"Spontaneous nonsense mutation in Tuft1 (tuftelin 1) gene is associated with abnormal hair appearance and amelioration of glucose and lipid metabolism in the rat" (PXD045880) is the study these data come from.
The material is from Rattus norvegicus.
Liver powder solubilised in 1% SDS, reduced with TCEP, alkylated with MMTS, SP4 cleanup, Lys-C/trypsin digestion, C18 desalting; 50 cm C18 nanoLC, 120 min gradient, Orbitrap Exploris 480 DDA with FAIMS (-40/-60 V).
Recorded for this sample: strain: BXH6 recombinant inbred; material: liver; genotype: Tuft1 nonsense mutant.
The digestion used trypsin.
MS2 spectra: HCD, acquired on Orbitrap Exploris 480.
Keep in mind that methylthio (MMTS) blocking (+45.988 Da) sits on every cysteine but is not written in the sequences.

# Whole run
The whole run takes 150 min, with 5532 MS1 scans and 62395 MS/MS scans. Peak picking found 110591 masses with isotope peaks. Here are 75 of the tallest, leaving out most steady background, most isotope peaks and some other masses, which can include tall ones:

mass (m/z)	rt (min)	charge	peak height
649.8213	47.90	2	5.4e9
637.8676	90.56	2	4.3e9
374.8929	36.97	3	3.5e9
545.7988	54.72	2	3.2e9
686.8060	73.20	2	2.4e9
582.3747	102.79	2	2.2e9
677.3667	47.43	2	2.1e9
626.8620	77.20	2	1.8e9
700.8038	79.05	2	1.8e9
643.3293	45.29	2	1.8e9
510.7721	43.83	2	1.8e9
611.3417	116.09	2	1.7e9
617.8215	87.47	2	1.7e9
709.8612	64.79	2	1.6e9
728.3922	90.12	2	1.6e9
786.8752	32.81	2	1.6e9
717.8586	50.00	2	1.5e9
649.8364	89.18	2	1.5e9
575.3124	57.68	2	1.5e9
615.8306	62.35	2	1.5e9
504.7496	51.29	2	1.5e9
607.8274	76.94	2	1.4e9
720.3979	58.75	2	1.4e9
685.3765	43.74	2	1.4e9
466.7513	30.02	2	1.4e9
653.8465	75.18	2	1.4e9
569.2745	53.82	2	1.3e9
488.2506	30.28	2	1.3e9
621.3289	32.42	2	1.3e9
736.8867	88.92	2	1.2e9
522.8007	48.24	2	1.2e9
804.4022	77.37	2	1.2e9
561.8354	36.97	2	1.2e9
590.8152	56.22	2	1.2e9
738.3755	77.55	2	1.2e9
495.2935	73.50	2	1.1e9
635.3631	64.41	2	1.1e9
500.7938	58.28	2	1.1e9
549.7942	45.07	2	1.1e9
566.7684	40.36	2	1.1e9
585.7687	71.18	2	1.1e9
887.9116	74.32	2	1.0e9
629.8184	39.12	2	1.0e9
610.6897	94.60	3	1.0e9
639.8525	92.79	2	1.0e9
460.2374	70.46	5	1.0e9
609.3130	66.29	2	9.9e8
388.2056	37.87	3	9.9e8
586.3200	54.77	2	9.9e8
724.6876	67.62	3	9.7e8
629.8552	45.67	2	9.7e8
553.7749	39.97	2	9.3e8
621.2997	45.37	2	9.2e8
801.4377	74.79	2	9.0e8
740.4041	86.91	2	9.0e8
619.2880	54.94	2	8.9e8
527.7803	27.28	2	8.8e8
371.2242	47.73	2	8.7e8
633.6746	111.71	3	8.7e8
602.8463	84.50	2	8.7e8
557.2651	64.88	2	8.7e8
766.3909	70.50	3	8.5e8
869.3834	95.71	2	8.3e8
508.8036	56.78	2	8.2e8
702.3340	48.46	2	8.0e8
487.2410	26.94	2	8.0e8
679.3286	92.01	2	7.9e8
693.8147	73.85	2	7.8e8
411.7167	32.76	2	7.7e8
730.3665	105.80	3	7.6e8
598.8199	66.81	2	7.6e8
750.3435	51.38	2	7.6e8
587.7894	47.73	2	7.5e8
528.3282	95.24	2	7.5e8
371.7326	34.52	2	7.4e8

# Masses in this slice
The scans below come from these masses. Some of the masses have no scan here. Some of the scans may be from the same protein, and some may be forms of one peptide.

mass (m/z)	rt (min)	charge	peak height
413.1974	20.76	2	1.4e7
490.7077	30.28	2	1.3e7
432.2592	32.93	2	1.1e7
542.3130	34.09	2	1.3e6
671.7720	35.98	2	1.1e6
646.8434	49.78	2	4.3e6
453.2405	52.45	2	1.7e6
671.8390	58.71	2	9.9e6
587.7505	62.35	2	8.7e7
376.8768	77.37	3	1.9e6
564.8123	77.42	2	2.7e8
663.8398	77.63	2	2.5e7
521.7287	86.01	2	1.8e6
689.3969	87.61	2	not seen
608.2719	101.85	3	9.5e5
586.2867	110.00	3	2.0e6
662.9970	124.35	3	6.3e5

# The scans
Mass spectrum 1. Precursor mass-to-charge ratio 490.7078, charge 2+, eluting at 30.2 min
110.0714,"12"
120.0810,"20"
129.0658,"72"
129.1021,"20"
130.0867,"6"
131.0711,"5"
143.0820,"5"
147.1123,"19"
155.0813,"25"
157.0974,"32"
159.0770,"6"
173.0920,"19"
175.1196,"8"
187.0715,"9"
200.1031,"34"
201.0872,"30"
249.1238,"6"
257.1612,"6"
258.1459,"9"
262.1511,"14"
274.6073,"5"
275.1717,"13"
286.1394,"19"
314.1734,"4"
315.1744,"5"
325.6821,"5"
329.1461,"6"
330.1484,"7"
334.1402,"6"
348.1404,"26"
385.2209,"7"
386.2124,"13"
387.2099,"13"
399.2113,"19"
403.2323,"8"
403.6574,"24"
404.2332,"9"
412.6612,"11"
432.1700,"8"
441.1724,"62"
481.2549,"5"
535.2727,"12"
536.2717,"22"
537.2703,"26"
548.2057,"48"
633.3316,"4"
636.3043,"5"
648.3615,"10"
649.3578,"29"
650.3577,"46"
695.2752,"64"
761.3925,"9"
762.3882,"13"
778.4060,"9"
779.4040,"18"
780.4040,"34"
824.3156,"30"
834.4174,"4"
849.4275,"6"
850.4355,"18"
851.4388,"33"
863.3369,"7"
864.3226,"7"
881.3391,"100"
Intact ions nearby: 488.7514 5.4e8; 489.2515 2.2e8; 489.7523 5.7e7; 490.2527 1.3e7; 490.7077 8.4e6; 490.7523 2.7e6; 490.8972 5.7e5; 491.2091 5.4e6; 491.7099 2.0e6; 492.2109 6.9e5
Candidate sequences:
#1 VGEFCHSR (99%)
Labelled peaks: y1 175.12, y2 262.15, y3 399.21, y4 548.21, y4++ 274.61, y5 695.28, y5++ 348.14, y6 824.32, y6++ 412.66, y7 881.34, y7++ 441.17, b2 157.10, b3 286.14, b7++ 403.66, y7-H2O 863.34, y7-NH3 864.32, y7-H2O++ 432.17, a2 129.10, a3 258.15, internal GE-CO 159.08, internal GE 187.07, internal GEF 334.14, imm. H 110.07, imm. F 120.08

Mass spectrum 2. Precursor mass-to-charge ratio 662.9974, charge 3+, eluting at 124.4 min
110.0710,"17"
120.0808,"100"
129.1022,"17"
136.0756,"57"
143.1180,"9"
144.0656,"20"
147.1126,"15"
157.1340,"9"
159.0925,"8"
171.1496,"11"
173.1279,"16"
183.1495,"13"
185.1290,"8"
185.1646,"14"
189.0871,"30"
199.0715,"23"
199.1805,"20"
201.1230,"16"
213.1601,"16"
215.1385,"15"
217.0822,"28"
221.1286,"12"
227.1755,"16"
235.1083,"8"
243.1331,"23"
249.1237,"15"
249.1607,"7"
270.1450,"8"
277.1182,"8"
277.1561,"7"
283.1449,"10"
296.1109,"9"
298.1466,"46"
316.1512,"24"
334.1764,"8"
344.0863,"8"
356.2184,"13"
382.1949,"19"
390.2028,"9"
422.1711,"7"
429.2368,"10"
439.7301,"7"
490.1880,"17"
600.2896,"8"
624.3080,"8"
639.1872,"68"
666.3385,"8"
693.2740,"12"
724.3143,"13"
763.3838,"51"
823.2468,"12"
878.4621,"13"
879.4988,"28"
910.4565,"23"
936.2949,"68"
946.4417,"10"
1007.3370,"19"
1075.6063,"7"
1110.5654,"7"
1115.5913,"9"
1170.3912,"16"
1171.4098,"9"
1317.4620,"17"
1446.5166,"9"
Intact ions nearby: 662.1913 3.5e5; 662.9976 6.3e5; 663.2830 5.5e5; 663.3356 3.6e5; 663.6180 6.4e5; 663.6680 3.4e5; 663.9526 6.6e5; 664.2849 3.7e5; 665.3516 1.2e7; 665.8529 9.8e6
Candidate sequences:
#1 QSNAEYLASLFPACTVVK (90%)
Labelled peaks: y1 147.11, y3++ 173.13, y5++ 298.15, y7 763.38, y7++ 382.19, y8 910.46, y10 1110.57, y1-H2O 129.10, y4-NH3++ 215.14, b2-NH3 199.07, imm. F 120.08, imm. Y 136.08

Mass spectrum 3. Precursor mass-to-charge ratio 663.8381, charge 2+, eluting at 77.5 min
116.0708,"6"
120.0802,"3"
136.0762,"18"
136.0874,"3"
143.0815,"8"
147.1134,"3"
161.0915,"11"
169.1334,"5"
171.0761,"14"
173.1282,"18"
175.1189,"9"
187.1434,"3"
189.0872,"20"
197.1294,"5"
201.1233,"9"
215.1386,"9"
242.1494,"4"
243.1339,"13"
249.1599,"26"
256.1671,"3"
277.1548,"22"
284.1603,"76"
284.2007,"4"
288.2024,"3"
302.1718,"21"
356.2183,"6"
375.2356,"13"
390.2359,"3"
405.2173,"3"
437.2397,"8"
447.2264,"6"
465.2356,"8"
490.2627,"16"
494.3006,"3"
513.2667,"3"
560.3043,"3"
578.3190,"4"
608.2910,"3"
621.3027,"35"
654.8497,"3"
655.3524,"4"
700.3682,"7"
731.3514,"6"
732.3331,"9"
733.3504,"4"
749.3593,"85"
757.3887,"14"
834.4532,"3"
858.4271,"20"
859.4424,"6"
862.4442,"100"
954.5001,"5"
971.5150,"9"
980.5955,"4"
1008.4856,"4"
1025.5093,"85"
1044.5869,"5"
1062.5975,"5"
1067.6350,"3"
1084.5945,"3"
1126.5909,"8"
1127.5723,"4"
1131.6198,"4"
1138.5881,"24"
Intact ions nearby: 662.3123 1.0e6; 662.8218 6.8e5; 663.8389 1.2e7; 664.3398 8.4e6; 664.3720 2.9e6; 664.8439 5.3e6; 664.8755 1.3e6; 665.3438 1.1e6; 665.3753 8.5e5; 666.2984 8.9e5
Candidate sequences:
#1 STLYLQMDSLR (99%)
Labelled peaks: y1 175.12, y2 288.20, y3 375.24, y4 490.26, y5 621.30, y6 749.36, y7 862.44, y8 1025.51, y9 1138.59, b2 189.09, b3 302.17, b4 465.24, b5 578.32, y6-H2O 731.35, y6-NH3 732.33, y8-NH3 1008.49, b2-H2O 171.08, b3-H2O 284.16, b4-H2O 447.23, b5-H2O 560.30, a2 161.09, a4 437.24, internal SL-CO 173.13, internal TL-CO 187.14, internal TL-H2O 197.13, internal SL 201.12, internal TL 215.14, internal LQ 242.15, internal LY-CO 249.16, internal LY 277.15, internal LYL 390.24, imm. Y 136.08

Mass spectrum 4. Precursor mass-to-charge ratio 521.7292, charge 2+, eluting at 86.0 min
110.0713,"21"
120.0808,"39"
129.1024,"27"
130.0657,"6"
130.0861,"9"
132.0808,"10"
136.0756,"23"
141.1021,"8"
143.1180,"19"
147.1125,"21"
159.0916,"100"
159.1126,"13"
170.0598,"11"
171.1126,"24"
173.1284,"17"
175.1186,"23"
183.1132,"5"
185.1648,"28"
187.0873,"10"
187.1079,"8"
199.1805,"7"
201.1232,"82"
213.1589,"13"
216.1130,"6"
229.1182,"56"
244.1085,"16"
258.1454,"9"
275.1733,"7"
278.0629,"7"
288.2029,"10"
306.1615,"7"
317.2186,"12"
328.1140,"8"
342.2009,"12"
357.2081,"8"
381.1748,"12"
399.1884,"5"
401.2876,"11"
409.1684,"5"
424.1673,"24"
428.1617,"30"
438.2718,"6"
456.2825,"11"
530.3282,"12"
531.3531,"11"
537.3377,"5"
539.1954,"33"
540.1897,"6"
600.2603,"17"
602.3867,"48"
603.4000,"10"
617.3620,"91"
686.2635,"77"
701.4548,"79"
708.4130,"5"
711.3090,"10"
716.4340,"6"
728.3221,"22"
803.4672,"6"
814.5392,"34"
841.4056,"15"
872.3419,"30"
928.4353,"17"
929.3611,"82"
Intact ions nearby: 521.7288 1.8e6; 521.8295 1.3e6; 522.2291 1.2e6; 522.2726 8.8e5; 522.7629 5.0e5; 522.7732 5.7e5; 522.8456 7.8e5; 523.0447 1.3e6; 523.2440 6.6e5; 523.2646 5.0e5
Candidate sequences:
#1 LGWFDCQK (99%)
Labelled peaks: y1 147.11, y2 275.17, y3 424.17, y4 539.20, y5 686.26, y6 872.34, y7 929.36, b2 171.11, y1-H2O 129.10, y1-NH3 130.09, y2-NH3 258.15, y6-NH3++ 428.16, a2 143.12, imm. F 120.08, imm. W 159.09
Likely also present: DLIVATIAVK (2+), giving b2 229.12, y3 317.22, b3 342.20, y5 531.35, y6 602.39, y7 701.45, y8 814.54

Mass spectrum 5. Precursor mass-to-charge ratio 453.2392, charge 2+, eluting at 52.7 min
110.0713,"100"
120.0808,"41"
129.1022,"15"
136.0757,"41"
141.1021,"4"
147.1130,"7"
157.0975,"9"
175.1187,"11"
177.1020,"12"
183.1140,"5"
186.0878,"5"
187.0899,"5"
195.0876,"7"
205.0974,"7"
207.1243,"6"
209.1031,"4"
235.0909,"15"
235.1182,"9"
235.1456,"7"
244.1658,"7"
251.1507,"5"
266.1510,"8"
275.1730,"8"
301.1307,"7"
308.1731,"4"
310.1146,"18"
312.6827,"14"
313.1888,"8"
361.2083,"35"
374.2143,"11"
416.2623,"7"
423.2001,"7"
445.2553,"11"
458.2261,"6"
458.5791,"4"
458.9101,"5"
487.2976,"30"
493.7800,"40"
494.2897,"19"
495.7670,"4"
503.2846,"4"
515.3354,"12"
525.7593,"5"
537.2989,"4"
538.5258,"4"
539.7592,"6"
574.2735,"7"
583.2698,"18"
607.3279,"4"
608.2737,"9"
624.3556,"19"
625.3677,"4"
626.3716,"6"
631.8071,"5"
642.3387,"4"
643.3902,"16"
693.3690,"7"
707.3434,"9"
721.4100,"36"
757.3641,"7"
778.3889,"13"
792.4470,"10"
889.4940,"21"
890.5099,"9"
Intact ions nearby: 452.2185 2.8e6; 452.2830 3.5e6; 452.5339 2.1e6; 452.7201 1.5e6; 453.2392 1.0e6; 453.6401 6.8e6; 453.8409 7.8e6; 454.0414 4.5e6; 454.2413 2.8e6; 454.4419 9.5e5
Candidate sequences:
#1 CLQVLQR (90%)
Labelled peaks: y1 175.12, y3 416.26, y4 515.34, y5 643.39, y5-NH3 626.37, a2 235.09

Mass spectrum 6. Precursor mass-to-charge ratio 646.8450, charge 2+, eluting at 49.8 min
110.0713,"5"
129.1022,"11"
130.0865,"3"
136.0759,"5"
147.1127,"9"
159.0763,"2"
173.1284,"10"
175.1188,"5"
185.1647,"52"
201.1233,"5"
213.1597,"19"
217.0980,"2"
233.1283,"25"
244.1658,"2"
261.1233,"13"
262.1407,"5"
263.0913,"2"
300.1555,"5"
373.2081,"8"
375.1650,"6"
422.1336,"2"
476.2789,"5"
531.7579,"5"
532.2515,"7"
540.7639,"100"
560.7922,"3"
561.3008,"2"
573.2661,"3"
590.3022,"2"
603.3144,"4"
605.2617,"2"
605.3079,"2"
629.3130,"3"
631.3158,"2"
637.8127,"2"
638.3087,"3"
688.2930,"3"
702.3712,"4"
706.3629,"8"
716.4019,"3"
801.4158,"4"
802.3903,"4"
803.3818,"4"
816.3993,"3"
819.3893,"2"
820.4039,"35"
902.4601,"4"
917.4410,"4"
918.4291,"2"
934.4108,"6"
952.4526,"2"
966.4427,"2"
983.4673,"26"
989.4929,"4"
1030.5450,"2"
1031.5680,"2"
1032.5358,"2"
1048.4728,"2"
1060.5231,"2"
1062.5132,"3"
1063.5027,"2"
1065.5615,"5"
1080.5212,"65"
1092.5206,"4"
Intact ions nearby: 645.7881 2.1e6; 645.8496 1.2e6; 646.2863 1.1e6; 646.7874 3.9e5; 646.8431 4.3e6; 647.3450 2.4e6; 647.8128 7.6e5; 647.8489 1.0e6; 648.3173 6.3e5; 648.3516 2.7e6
Candidate sequences:
#1 IVPYNTETLDK (99%)
Labelled peaks: y1 147.11, y2 262.14, y5 605.31, y6 706.36, y7 820.40, y8 983.47, y9 1080.52, y9++ 540.76, y10++ 590.30, b2 213.16, y1-H2O 129.10, y1-NH3 130.09, y7-H2O 802.39, y7-NH3 803.38, y8-NH3 966.44, y9-H2O 1062.51, y9-NH3 1063.50, y9-H2O++ 531.76, y9-NH3++ 532.25, a2 185.16, internal PY-CO 233.13, internal PY 261.12, internal PYN 375.17, imm. Y 136.08

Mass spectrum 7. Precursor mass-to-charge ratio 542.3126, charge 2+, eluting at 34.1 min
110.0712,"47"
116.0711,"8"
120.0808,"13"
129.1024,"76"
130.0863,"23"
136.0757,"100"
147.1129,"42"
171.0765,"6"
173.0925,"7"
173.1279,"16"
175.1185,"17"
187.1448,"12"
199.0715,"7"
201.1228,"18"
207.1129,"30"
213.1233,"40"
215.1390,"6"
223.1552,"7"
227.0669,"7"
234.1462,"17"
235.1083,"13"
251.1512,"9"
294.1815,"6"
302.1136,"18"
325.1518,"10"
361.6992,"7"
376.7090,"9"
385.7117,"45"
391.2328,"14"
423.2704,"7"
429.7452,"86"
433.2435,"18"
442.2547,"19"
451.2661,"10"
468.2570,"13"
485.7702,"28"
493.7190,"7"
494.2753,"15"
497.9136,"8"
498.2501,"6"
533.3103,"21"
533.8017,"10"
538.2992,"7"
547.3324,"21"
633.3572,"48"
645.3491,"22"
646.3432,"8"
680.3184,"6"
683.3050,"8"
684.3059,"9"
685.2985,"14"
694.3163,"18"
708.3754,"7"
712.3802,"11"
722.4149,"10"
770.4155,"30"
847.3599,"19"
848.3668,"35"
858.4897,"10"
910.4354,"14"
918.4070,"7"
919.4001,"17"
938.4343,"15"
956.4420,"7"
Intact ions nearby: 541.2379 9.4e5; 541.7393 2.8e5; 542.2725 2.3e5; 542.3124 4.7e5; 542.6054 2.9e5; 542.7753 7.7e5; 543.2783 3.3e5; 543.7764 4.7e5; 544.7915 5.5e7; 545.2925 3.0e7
Candidate sequences:
#1 LSLHSIAQSK (99%)
Labelled peaks: y1 147.11, y2 234.15, y4 433.24, y6 633.36, y7 770.42, y7++ 385.71, y8++ 442.25, y9++ 485.77, b2 201.12, b4 451.27, b5 538.30, b7 722.41, y1-H2O 129.10, y1-NH3 130.09, y7-H2O++ 376.71, a2 173.13, a4 423.27, prec-H2O++ 533.31, prec-NH3++ 533.80, imm. H 110.07

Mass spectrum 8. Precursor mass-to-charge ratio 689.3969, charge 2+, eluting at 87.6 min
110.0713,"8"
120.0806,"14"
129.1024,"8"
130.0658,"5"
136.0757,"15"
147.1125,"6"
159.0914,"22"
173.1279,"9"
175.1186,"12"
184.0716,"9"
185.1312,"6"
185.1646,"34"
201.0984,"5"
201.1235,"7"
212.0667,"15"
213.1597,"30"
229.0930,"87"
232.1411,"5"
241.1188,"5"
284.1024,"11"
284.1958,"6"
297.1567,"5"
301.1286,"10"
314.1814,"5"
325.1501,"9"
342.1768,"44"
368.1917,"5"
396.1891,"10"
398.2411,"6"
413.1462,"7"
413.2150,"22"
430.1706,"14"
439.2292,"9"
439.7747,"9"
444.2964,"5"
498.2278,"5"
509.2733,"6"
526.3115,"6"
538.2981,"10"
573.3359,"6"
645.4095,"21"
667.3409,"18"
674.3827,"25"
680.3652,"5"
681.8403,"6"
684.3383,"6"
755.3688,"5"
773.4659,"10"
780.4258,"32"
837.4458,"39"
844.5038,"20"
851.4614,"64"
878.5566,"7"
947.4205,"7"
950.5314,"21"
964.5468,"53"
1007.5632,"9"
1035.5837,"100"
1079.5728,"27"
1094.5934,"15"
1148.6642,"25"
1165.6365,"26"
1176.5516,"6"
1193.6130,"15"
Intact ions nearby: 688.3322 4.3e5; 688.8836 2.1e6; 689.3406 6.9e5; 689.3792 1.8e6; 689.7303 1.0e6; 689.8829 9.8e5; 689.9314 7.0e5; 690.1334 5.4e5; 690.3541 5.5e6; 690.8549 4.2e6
Candidate sequences:
#1 VLASYAQPIFLR (99%)
Labelled peaks: y1 175.12, y5 645.41, y6 773.47, y7 844.50, y8 1007.56, y9 1094.59, y10 1165.64, b2 213.16, b3 284.20, a2 185.16, imm. F 120.08, imm. Y 136.08
Likely also present: NNIALALEVTYR (2+), giving b2 229.09, b3 342.18, b4 413.22, y3 439.23, y4 538.30, y5 667.34, y6 780.43, y7 851.46, y8 964.55, y9 1035.58, y10 1148.66

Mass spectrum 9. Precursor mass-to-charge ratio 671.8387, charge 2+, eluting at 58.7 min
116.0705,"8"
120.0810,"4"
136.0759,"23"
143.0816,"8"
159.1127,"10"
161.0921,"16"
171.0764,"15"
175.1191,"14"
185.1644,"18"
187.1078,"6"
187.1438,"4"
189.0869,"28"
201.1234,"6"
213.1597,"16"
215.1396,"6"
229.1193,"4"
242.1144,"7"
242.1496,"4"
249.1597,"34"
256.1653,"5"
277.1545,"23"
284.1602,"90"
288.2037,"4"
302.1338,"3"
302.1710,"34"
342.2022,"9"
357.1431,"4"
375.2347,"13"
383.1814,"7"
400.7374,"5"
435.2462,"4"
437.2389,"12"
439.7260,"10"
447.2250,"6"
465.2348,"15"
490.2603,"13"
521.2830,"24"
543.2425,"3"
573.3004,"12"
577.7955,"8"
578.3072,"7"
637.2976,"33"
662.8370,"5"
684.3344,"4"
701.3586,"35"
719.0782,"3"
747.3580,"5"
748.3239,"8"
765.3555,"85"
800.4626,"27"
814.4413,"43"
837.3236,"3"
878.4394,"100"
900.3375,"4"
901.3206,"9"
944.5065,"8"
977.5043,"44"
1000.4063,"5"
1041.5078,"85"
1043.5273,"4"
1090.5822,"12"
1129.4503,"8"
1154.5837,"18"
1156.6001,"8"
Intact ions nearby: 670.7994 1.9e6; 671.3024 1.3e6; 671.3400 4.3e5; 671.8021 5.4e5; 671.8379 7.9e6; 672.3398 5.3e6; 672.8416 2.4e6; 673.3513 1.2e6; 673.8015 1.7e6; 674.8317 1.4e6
Relative to scan 3, the neutral mass is about 16.00 Da heavier. Recurring here: that scan's b2, b3, b4, y1, y2, y3 and y4. Shifted by that mass: scan 3's y5 to 637.30, y6 to 765.36, y7 to 878.44, y8 to 1041.51, y9 to 1154.58.
Candidate sequences:
#1 STLYLQM[Oxidation]DSLR (99%)
Labelled peaks: y1 175.12, y2 288.20, y3 375.23, y4 490.26, y5 637.30, y6 765.36, y6++ 383.18, y7 878.44, y7++ 439.73, y8 1041.51, y9 1154.58, y9++ 577.80, b2 189.09, b3 302.17, b4 465.23, y5-CH4SO 573.30, y6-CH4SO 701.36, y6-NH3 748.32, y7-CH4SO 814.44, y8-CH4SO 977.50, y9-CH4SO 1090.58, b2-H2O 171.08, b3-H2O 284.16, b4-H2O 447.23, a2 161.09, a4 437.24, prec-H2O++ 662.84, internal TL-CO 187.14, internal SL 201.12, internal TL 215.14, internal LQ 242.15, internal LY-CO 249.16, internal LY 277.15, imm. Y 136.08
Likely also present: SVDPGSPASLSGLR (2+), giving b2 187.11, b3 302.13, b6 543.24, y8 800.46, y12 1156.60

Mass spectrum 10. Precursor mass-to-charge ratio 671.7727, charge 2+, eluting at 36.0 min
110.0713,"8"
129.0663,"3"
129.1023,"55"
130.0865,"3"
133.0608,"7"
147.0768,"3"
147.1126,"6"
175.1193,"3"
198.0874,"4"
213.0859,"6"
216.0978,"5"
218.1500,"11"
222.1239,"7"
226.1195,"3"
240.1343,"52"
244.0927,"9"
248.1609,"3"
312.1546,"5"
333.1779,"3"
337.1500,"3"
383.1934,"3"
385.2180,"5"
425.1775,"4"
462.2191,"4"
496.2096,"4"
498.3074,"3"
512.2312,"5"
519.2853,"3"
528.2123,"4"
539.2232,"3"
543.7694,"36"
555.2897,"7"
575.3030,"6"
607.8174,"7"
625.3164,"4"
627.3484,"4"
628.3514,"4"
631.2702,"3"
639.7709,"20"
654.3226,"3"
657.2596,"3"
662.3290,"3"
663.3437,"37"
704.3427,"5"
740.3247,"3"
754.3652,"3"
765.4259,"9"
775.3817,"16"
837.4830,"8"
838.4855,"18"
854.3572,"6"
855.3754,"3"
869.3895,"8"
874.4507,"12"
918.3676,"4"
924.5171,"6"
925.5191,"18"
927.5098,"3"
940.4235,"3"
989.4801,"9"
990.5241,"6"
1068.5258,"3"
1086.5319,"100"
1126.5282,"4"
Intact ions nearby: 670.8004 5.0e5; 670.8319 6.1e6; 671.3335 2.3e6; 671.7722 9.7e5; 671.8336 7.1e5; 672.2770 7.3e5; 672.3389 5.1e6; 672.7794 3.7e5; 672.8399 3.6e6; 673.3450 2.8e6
Candidate sequences:
#1 TGEHNFVSCM[Oxidation]R (90%)
Labelled peaks: y1 175.12, y5 657.26, y7 918.37, y8++ 528.21, b4 425.18, b5 539.22, y6-CH4SO 740.32, b8-NH3 855.38, prec-CH4SO++ 639.77, imm. H 110.07
Likely also present: EKPDVAEIEDAK (2+), giving y1 147.11, y2 218.15, y3 333.18, y4 462.22, y5 575.30, y7 775.38, y8 874.45, y9 989.48, y10 1086.53, b10 1126.53

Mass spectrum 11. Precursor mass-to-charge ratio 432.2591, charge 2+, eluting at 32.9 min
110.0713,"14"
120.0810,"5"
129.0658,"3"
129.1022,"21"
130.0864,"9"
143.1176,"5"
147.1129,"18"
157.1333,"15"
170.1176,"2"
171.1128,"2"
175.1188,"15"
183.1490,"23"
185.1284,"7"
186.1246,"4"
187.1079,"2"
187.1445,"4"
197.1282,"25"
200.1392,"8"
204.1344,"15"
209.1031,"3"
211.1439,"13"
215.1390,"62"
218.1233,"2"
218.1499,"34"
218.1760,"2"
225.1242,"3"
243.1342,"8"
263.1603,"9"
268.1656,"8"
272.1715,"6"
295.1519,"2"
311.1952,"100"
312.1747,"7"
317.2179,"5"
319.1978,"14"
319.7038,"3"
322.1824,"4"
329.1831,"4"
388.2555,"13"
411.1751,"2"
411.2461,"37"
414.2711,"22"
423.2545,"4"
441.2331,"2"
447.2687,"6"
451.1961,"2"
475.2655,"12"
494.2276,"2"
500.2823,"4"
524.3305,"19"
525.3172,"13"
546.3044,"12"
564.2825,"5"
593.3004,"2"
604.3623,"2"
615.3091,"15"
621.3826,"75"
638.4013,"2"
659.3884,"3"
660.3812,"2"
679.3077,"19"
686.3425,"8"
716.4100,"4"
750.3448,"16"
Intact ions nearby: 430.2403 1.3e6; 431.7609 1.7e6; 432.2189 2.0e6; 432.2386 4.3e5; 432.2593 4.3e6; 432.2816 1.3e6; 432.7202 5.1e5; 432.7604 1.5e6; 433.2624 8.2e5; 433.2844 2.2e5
Candidate sequences:
#1 ELPIVHR (55%)
#2 EIPIVHR (30%)
These differ only by I and L, which have the same mass.
Labelled peaks (best match): y1 175.12, y2 312.17, y3 411.25, y4 524.33, y5 621.38, y5++ 311.20, b2 243.13, y2-NH3 295.15, y5-NH3 604.36, b2-H2O 225.12, a2 215.14, prec-H2O++ 423.25, internal LP-CO 183.15, internal LP 211.14, internal PIVH 447.27, imm. H 110.07

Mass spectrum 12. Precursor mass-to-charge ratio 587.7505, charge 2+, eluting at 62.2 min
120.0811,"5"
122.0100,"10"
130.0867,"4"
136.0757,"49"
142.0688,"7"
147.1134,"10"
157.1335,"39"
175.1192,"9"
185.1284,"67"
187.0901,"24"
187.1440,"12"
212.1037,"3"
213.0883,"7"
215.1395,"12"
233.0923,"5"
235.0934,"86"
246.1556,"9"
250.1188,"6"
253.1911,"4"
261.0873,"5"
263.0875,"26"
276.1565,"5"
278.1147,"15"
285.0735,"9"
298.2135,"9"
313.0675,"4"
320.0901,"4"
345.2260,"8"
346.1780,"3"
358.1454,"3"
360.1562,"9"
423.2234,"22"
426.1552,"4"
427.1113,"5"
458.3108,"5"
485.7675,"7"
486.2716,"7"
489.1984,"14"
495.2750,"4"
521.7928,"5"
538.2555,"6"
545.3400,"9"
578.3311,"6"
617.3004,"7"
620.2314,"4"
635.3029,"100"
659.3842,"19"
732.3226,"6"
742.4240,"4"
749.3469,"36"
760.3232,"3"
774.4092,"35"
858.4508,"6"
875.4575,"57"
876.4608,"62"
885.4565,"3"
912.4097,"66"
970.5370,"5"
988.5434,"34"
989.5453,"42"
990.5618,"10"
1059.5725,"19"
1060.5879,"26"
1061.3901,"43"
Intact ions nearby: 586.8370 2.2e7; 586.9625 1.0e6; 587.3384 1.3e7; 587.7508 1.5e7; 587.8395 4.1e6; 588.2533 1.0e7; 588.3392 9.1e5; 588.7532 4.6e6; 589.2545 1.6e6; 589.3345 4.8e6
Candidate sequences:
#1 LCYNPDFEK (99%)
Labelled peaks: y1 147.11, y2 276.16, y3 423.22, y4 538.26, y5 635.30, y6 749.35, y7 912.41, y8 1061.39, b2 263.09, b3 426.16, y1-NH3 130.09, y5-H2O 617.30, y6-NH3 732.32, b5-NH3 620.23, a2 235.09, internal NP 212.10, internal PD 213.09, internal YN-CO 250.12, internal YN 278.11, internal CY-CO 285.07, internal CY 313.07, internal PDF 360.16, internal CYN 427.11, internal PDFE 489.20, imm. F 120.08, imm. Y 136.08
Likely also present: IALTDNSLVAR (2+), giving y1 175.12, b2 185.13, y2 246.16, b3 298.21, y3 345.23, y4 458.31, y5 545.34, y6 659.38, y7 774.41, y8 875.46, y9 988.54, y10 1059.57

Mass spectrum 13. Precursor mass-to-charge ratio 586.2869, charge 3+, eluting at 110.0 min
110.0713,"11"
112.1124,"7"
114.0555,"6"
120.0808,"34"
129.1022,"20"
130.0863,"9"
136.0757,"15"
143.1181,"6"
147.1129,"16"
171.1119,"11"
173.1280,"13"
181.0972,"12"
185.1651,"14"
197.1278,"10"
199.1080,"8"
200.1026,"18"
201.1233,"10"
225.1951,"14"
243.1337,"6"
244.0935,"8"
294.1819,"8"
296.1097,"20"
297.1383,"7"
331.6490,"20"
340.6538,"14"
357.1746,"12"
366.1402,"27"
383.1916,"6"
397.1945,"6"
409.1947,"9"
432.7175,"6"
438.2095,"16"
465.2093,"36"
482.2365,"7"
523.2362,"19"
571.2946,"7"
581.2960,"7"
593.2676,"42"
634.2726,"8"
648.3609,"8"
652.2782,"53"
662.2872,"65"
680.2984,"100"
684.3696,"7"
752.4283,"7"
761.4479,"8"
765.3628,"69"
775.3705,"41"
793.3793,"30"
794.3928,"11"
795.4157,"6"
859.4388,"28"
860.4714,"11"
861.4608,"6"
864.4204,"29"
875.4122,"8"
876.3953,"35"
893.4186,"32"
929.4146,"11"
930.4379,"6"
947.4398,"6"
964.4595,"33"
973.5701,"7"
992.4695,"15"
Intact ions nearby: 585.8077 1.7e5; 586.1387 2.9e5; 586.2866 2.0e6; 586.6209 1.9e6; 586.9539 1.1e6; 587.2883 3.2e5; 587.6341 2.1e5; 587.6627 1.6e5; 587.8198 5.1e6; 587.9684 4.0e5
Candidate sequences:
#1 [Acetyl]-ADHVQSLAQLENLCK (99%)
Labelled peaks: y1 147.11, y2 296.11, y3 409.19, y4 523.24, y5 652.28, y6 765.36, y7 893.42, y8 964.46, b1 114.06, b3 366.14, b4 465.21, b5 593.27, b5++ 297.14, b6 680.30, b6++ 340.65, b7 793.38, b7++ 397.19, b8 864.42, b8++ 432.72, b9 992.47, y1-H2O 129.10, y1-NH3 130.09, y5-H2O 634.27, y7-H2O 875.41, y7-NH3 876.40, y7-H2O++ 438.21, y8-NH3 947.44, b6-H2O 662.29, b6-H2O++ 331.65, b7-H2O 775.37, internal SL-CO 173.13, internal AQ 200.10, internal SL 201.12, internal LE 243.13, internal EN 244.09, internal LEN 357.17, imm. H 110.07

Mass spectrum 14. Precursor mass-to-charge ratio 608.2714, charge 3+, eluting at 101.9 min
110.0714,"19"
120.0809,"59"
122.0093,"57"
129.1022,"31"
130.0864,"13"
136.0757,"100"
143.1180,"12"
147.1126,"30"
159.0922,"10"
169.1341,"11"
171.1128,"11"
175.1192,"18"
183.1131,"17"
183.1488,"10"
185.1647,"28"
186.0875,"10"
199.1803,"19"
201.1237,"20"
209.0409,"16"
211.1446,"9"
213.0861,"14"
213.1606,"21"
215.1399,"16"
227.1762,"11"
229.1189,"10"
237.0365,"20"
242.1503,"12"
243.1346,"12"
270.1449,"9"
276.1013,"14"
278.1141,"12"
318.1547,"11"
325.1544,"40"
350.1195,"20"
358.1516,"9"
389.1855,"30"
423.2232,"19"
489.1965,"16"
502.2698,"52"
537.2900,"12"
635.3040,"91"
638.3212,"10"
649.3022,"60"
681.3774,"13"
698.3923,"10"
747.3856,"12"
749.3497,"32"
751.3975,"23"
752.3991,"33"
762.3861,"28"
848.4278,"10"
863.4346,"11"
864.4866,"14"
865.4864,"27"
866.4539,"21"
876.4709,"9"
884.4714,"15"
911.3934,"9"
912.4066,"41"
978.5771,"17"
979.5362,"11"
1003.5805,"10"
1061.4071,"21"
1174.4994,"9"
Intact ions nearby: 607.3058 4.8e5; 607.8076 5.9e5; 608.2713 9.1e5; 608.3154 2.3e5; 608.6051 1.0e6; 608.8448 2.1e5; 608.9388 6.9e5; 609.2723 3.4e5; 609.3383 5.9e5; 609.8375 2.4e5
Against scan 12, this peptide measures about 648.31 Da heavier. The peaks in common include scan 12's y1, y3, y5, y6, y7 and y8. Moved by the same mass: that scan's b2 to 911.39 (b7 here).
Candidate sequences:
#1 M[Oxidation]QLIM[Oxidation]LCYNPDFEK (99%)
Labelled peaks: y1 147.11, y3 423.22, y5 635.30, y5++ 318.15, y6 749.35, y7 912.41, y8 1061.41, y9 1174.50, b2 276.10, b3 389.19, b4 502.27, b5 649.30, b6 762.39, b7 911.39, y1-H2O 129.10, y1-NH3 130.09, b6-CH4SO 698.39, internal LI-CO 199.18, internal PD 213.09, internal LI 227.18, internal QL 242.15, internal YN 278.11, internal PDFE 489.20, imm. F 120.08, imm. Y 136.08

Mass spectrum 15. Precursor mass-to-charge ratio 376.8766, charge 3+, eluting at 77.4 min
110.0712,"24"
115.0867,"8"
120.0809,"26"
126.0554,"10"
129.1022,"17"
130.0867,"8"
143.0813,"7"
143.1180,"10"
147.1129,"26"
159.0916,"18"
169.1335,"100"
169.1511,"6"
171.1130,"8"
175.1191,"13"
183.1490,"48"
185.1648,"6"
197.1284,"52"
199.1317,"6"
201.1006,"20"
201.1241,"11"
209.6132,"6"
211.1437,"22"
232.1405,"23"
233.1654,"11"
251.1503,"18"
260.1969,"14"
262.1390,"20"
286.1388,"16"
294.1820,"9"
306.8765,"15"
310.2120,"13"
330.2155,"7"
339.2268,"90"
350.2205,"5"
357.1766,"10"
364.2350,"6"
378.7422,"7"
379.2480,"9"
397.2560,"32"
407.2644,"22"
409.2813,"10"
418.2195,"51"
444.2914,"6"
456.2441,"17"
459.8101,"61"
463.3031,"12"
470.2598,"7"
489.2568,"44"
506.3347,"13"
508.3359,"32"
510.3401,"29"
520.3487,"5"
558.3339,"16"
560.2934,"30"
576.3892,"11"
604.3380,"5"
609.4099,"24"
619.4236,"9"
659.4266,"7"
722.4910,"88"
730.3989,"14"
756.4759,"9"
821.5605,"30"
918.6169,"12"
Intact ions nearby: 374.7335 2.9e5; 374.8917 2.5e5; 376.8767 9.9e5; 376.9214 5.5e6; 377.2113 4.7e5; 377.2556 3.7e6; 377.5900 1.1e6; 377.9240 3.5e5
Candidate sequences:
#1 VADIGLAAWGR (99%)
Labelled peaks: y1 175.12, y2 232.14, y3 418.22, y3++ 209.61, y4 489.26, y5 560.29, y7 730.40, b2 171.11, b3 286.14, b5 456.24, y3-NH3++ 201.10, a2 143.12, internal ADIG 357.18, imm. W 159.09
Likely also present: LPPVLVLHLK (3+), giving y1 147.11, b2 211.14, y2 260.20, y3 397.26, b4 407.26, y4 510.34, b5 520.35, y5 609.41, y6 722.49, y7 821.56, y8 918.62

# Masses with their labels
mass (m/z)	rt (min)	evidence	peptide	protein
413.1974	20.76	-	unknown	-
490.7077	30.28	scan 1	VGEFCHSR	Uba1
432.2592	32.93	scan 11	ELPIVHR (I or L uncertain)	LOC367586 protein (Q5M7V3) (or a close relative)
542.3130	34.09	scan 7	LSLHSIAQSK	Vav2
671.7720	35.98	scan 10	TGEHNFVSCM[Oxidation]R	Ester hydrolase C11orf54 homolog (Q5U2Q3)
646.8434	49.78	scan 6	IVPYNTETLDK	Pik3ap1
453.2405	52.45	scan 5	CLQVLQR	Tpk1
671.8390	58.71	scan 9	STLYLQM[Oxidation]DSLR	LOC367586 protein (Q5M7V3)
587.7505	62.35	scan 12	LCYNPDFEK	Gstm1 (or a close relative)
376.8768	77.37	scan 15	VADIGLAAWGR	Ahcy
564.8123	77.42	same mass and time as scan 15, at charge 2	VADIGLAAWGR	Ahcy
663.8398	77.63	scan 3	STLYLQMDSLR	LOC367586 protein (Q5M7V3)
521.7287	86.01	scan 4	LGWFDCQK	Xpo7
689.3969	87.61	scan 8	VLASYAQPIFLR	Slc27a1
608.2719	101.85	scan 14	M[Oxidation]QLIM[Oxidation]LCYNPDFEK	Gstm1
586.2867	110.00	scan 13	[Acetyl]-ADHVQSLAQLENLCK	a variant or close relative of Xpo7
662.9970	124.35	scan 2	QSNAEYLASLFPACTVVK	Steap3

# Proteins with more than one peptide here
- Scans 3, 9 and 11: 2 peptides of LOC367586 protein (LOC367586, Q5M7V3). These scans cover residues 96-106 and 319-325 of its 461 residues. 1 of the peptides could also come from a close relative.
- Scans 4 and 13: 2 peptides of Exportin 7 (Xpo7, F1LQM9) or of its close relatives.
- Scans 12 and 14: 2 peptides of Glutathione S-transferase Mu 1 (Gstm1, P04905). These scans cover residues 109-122 of its 218 residues. 1 of the peptides could also come from a close relative.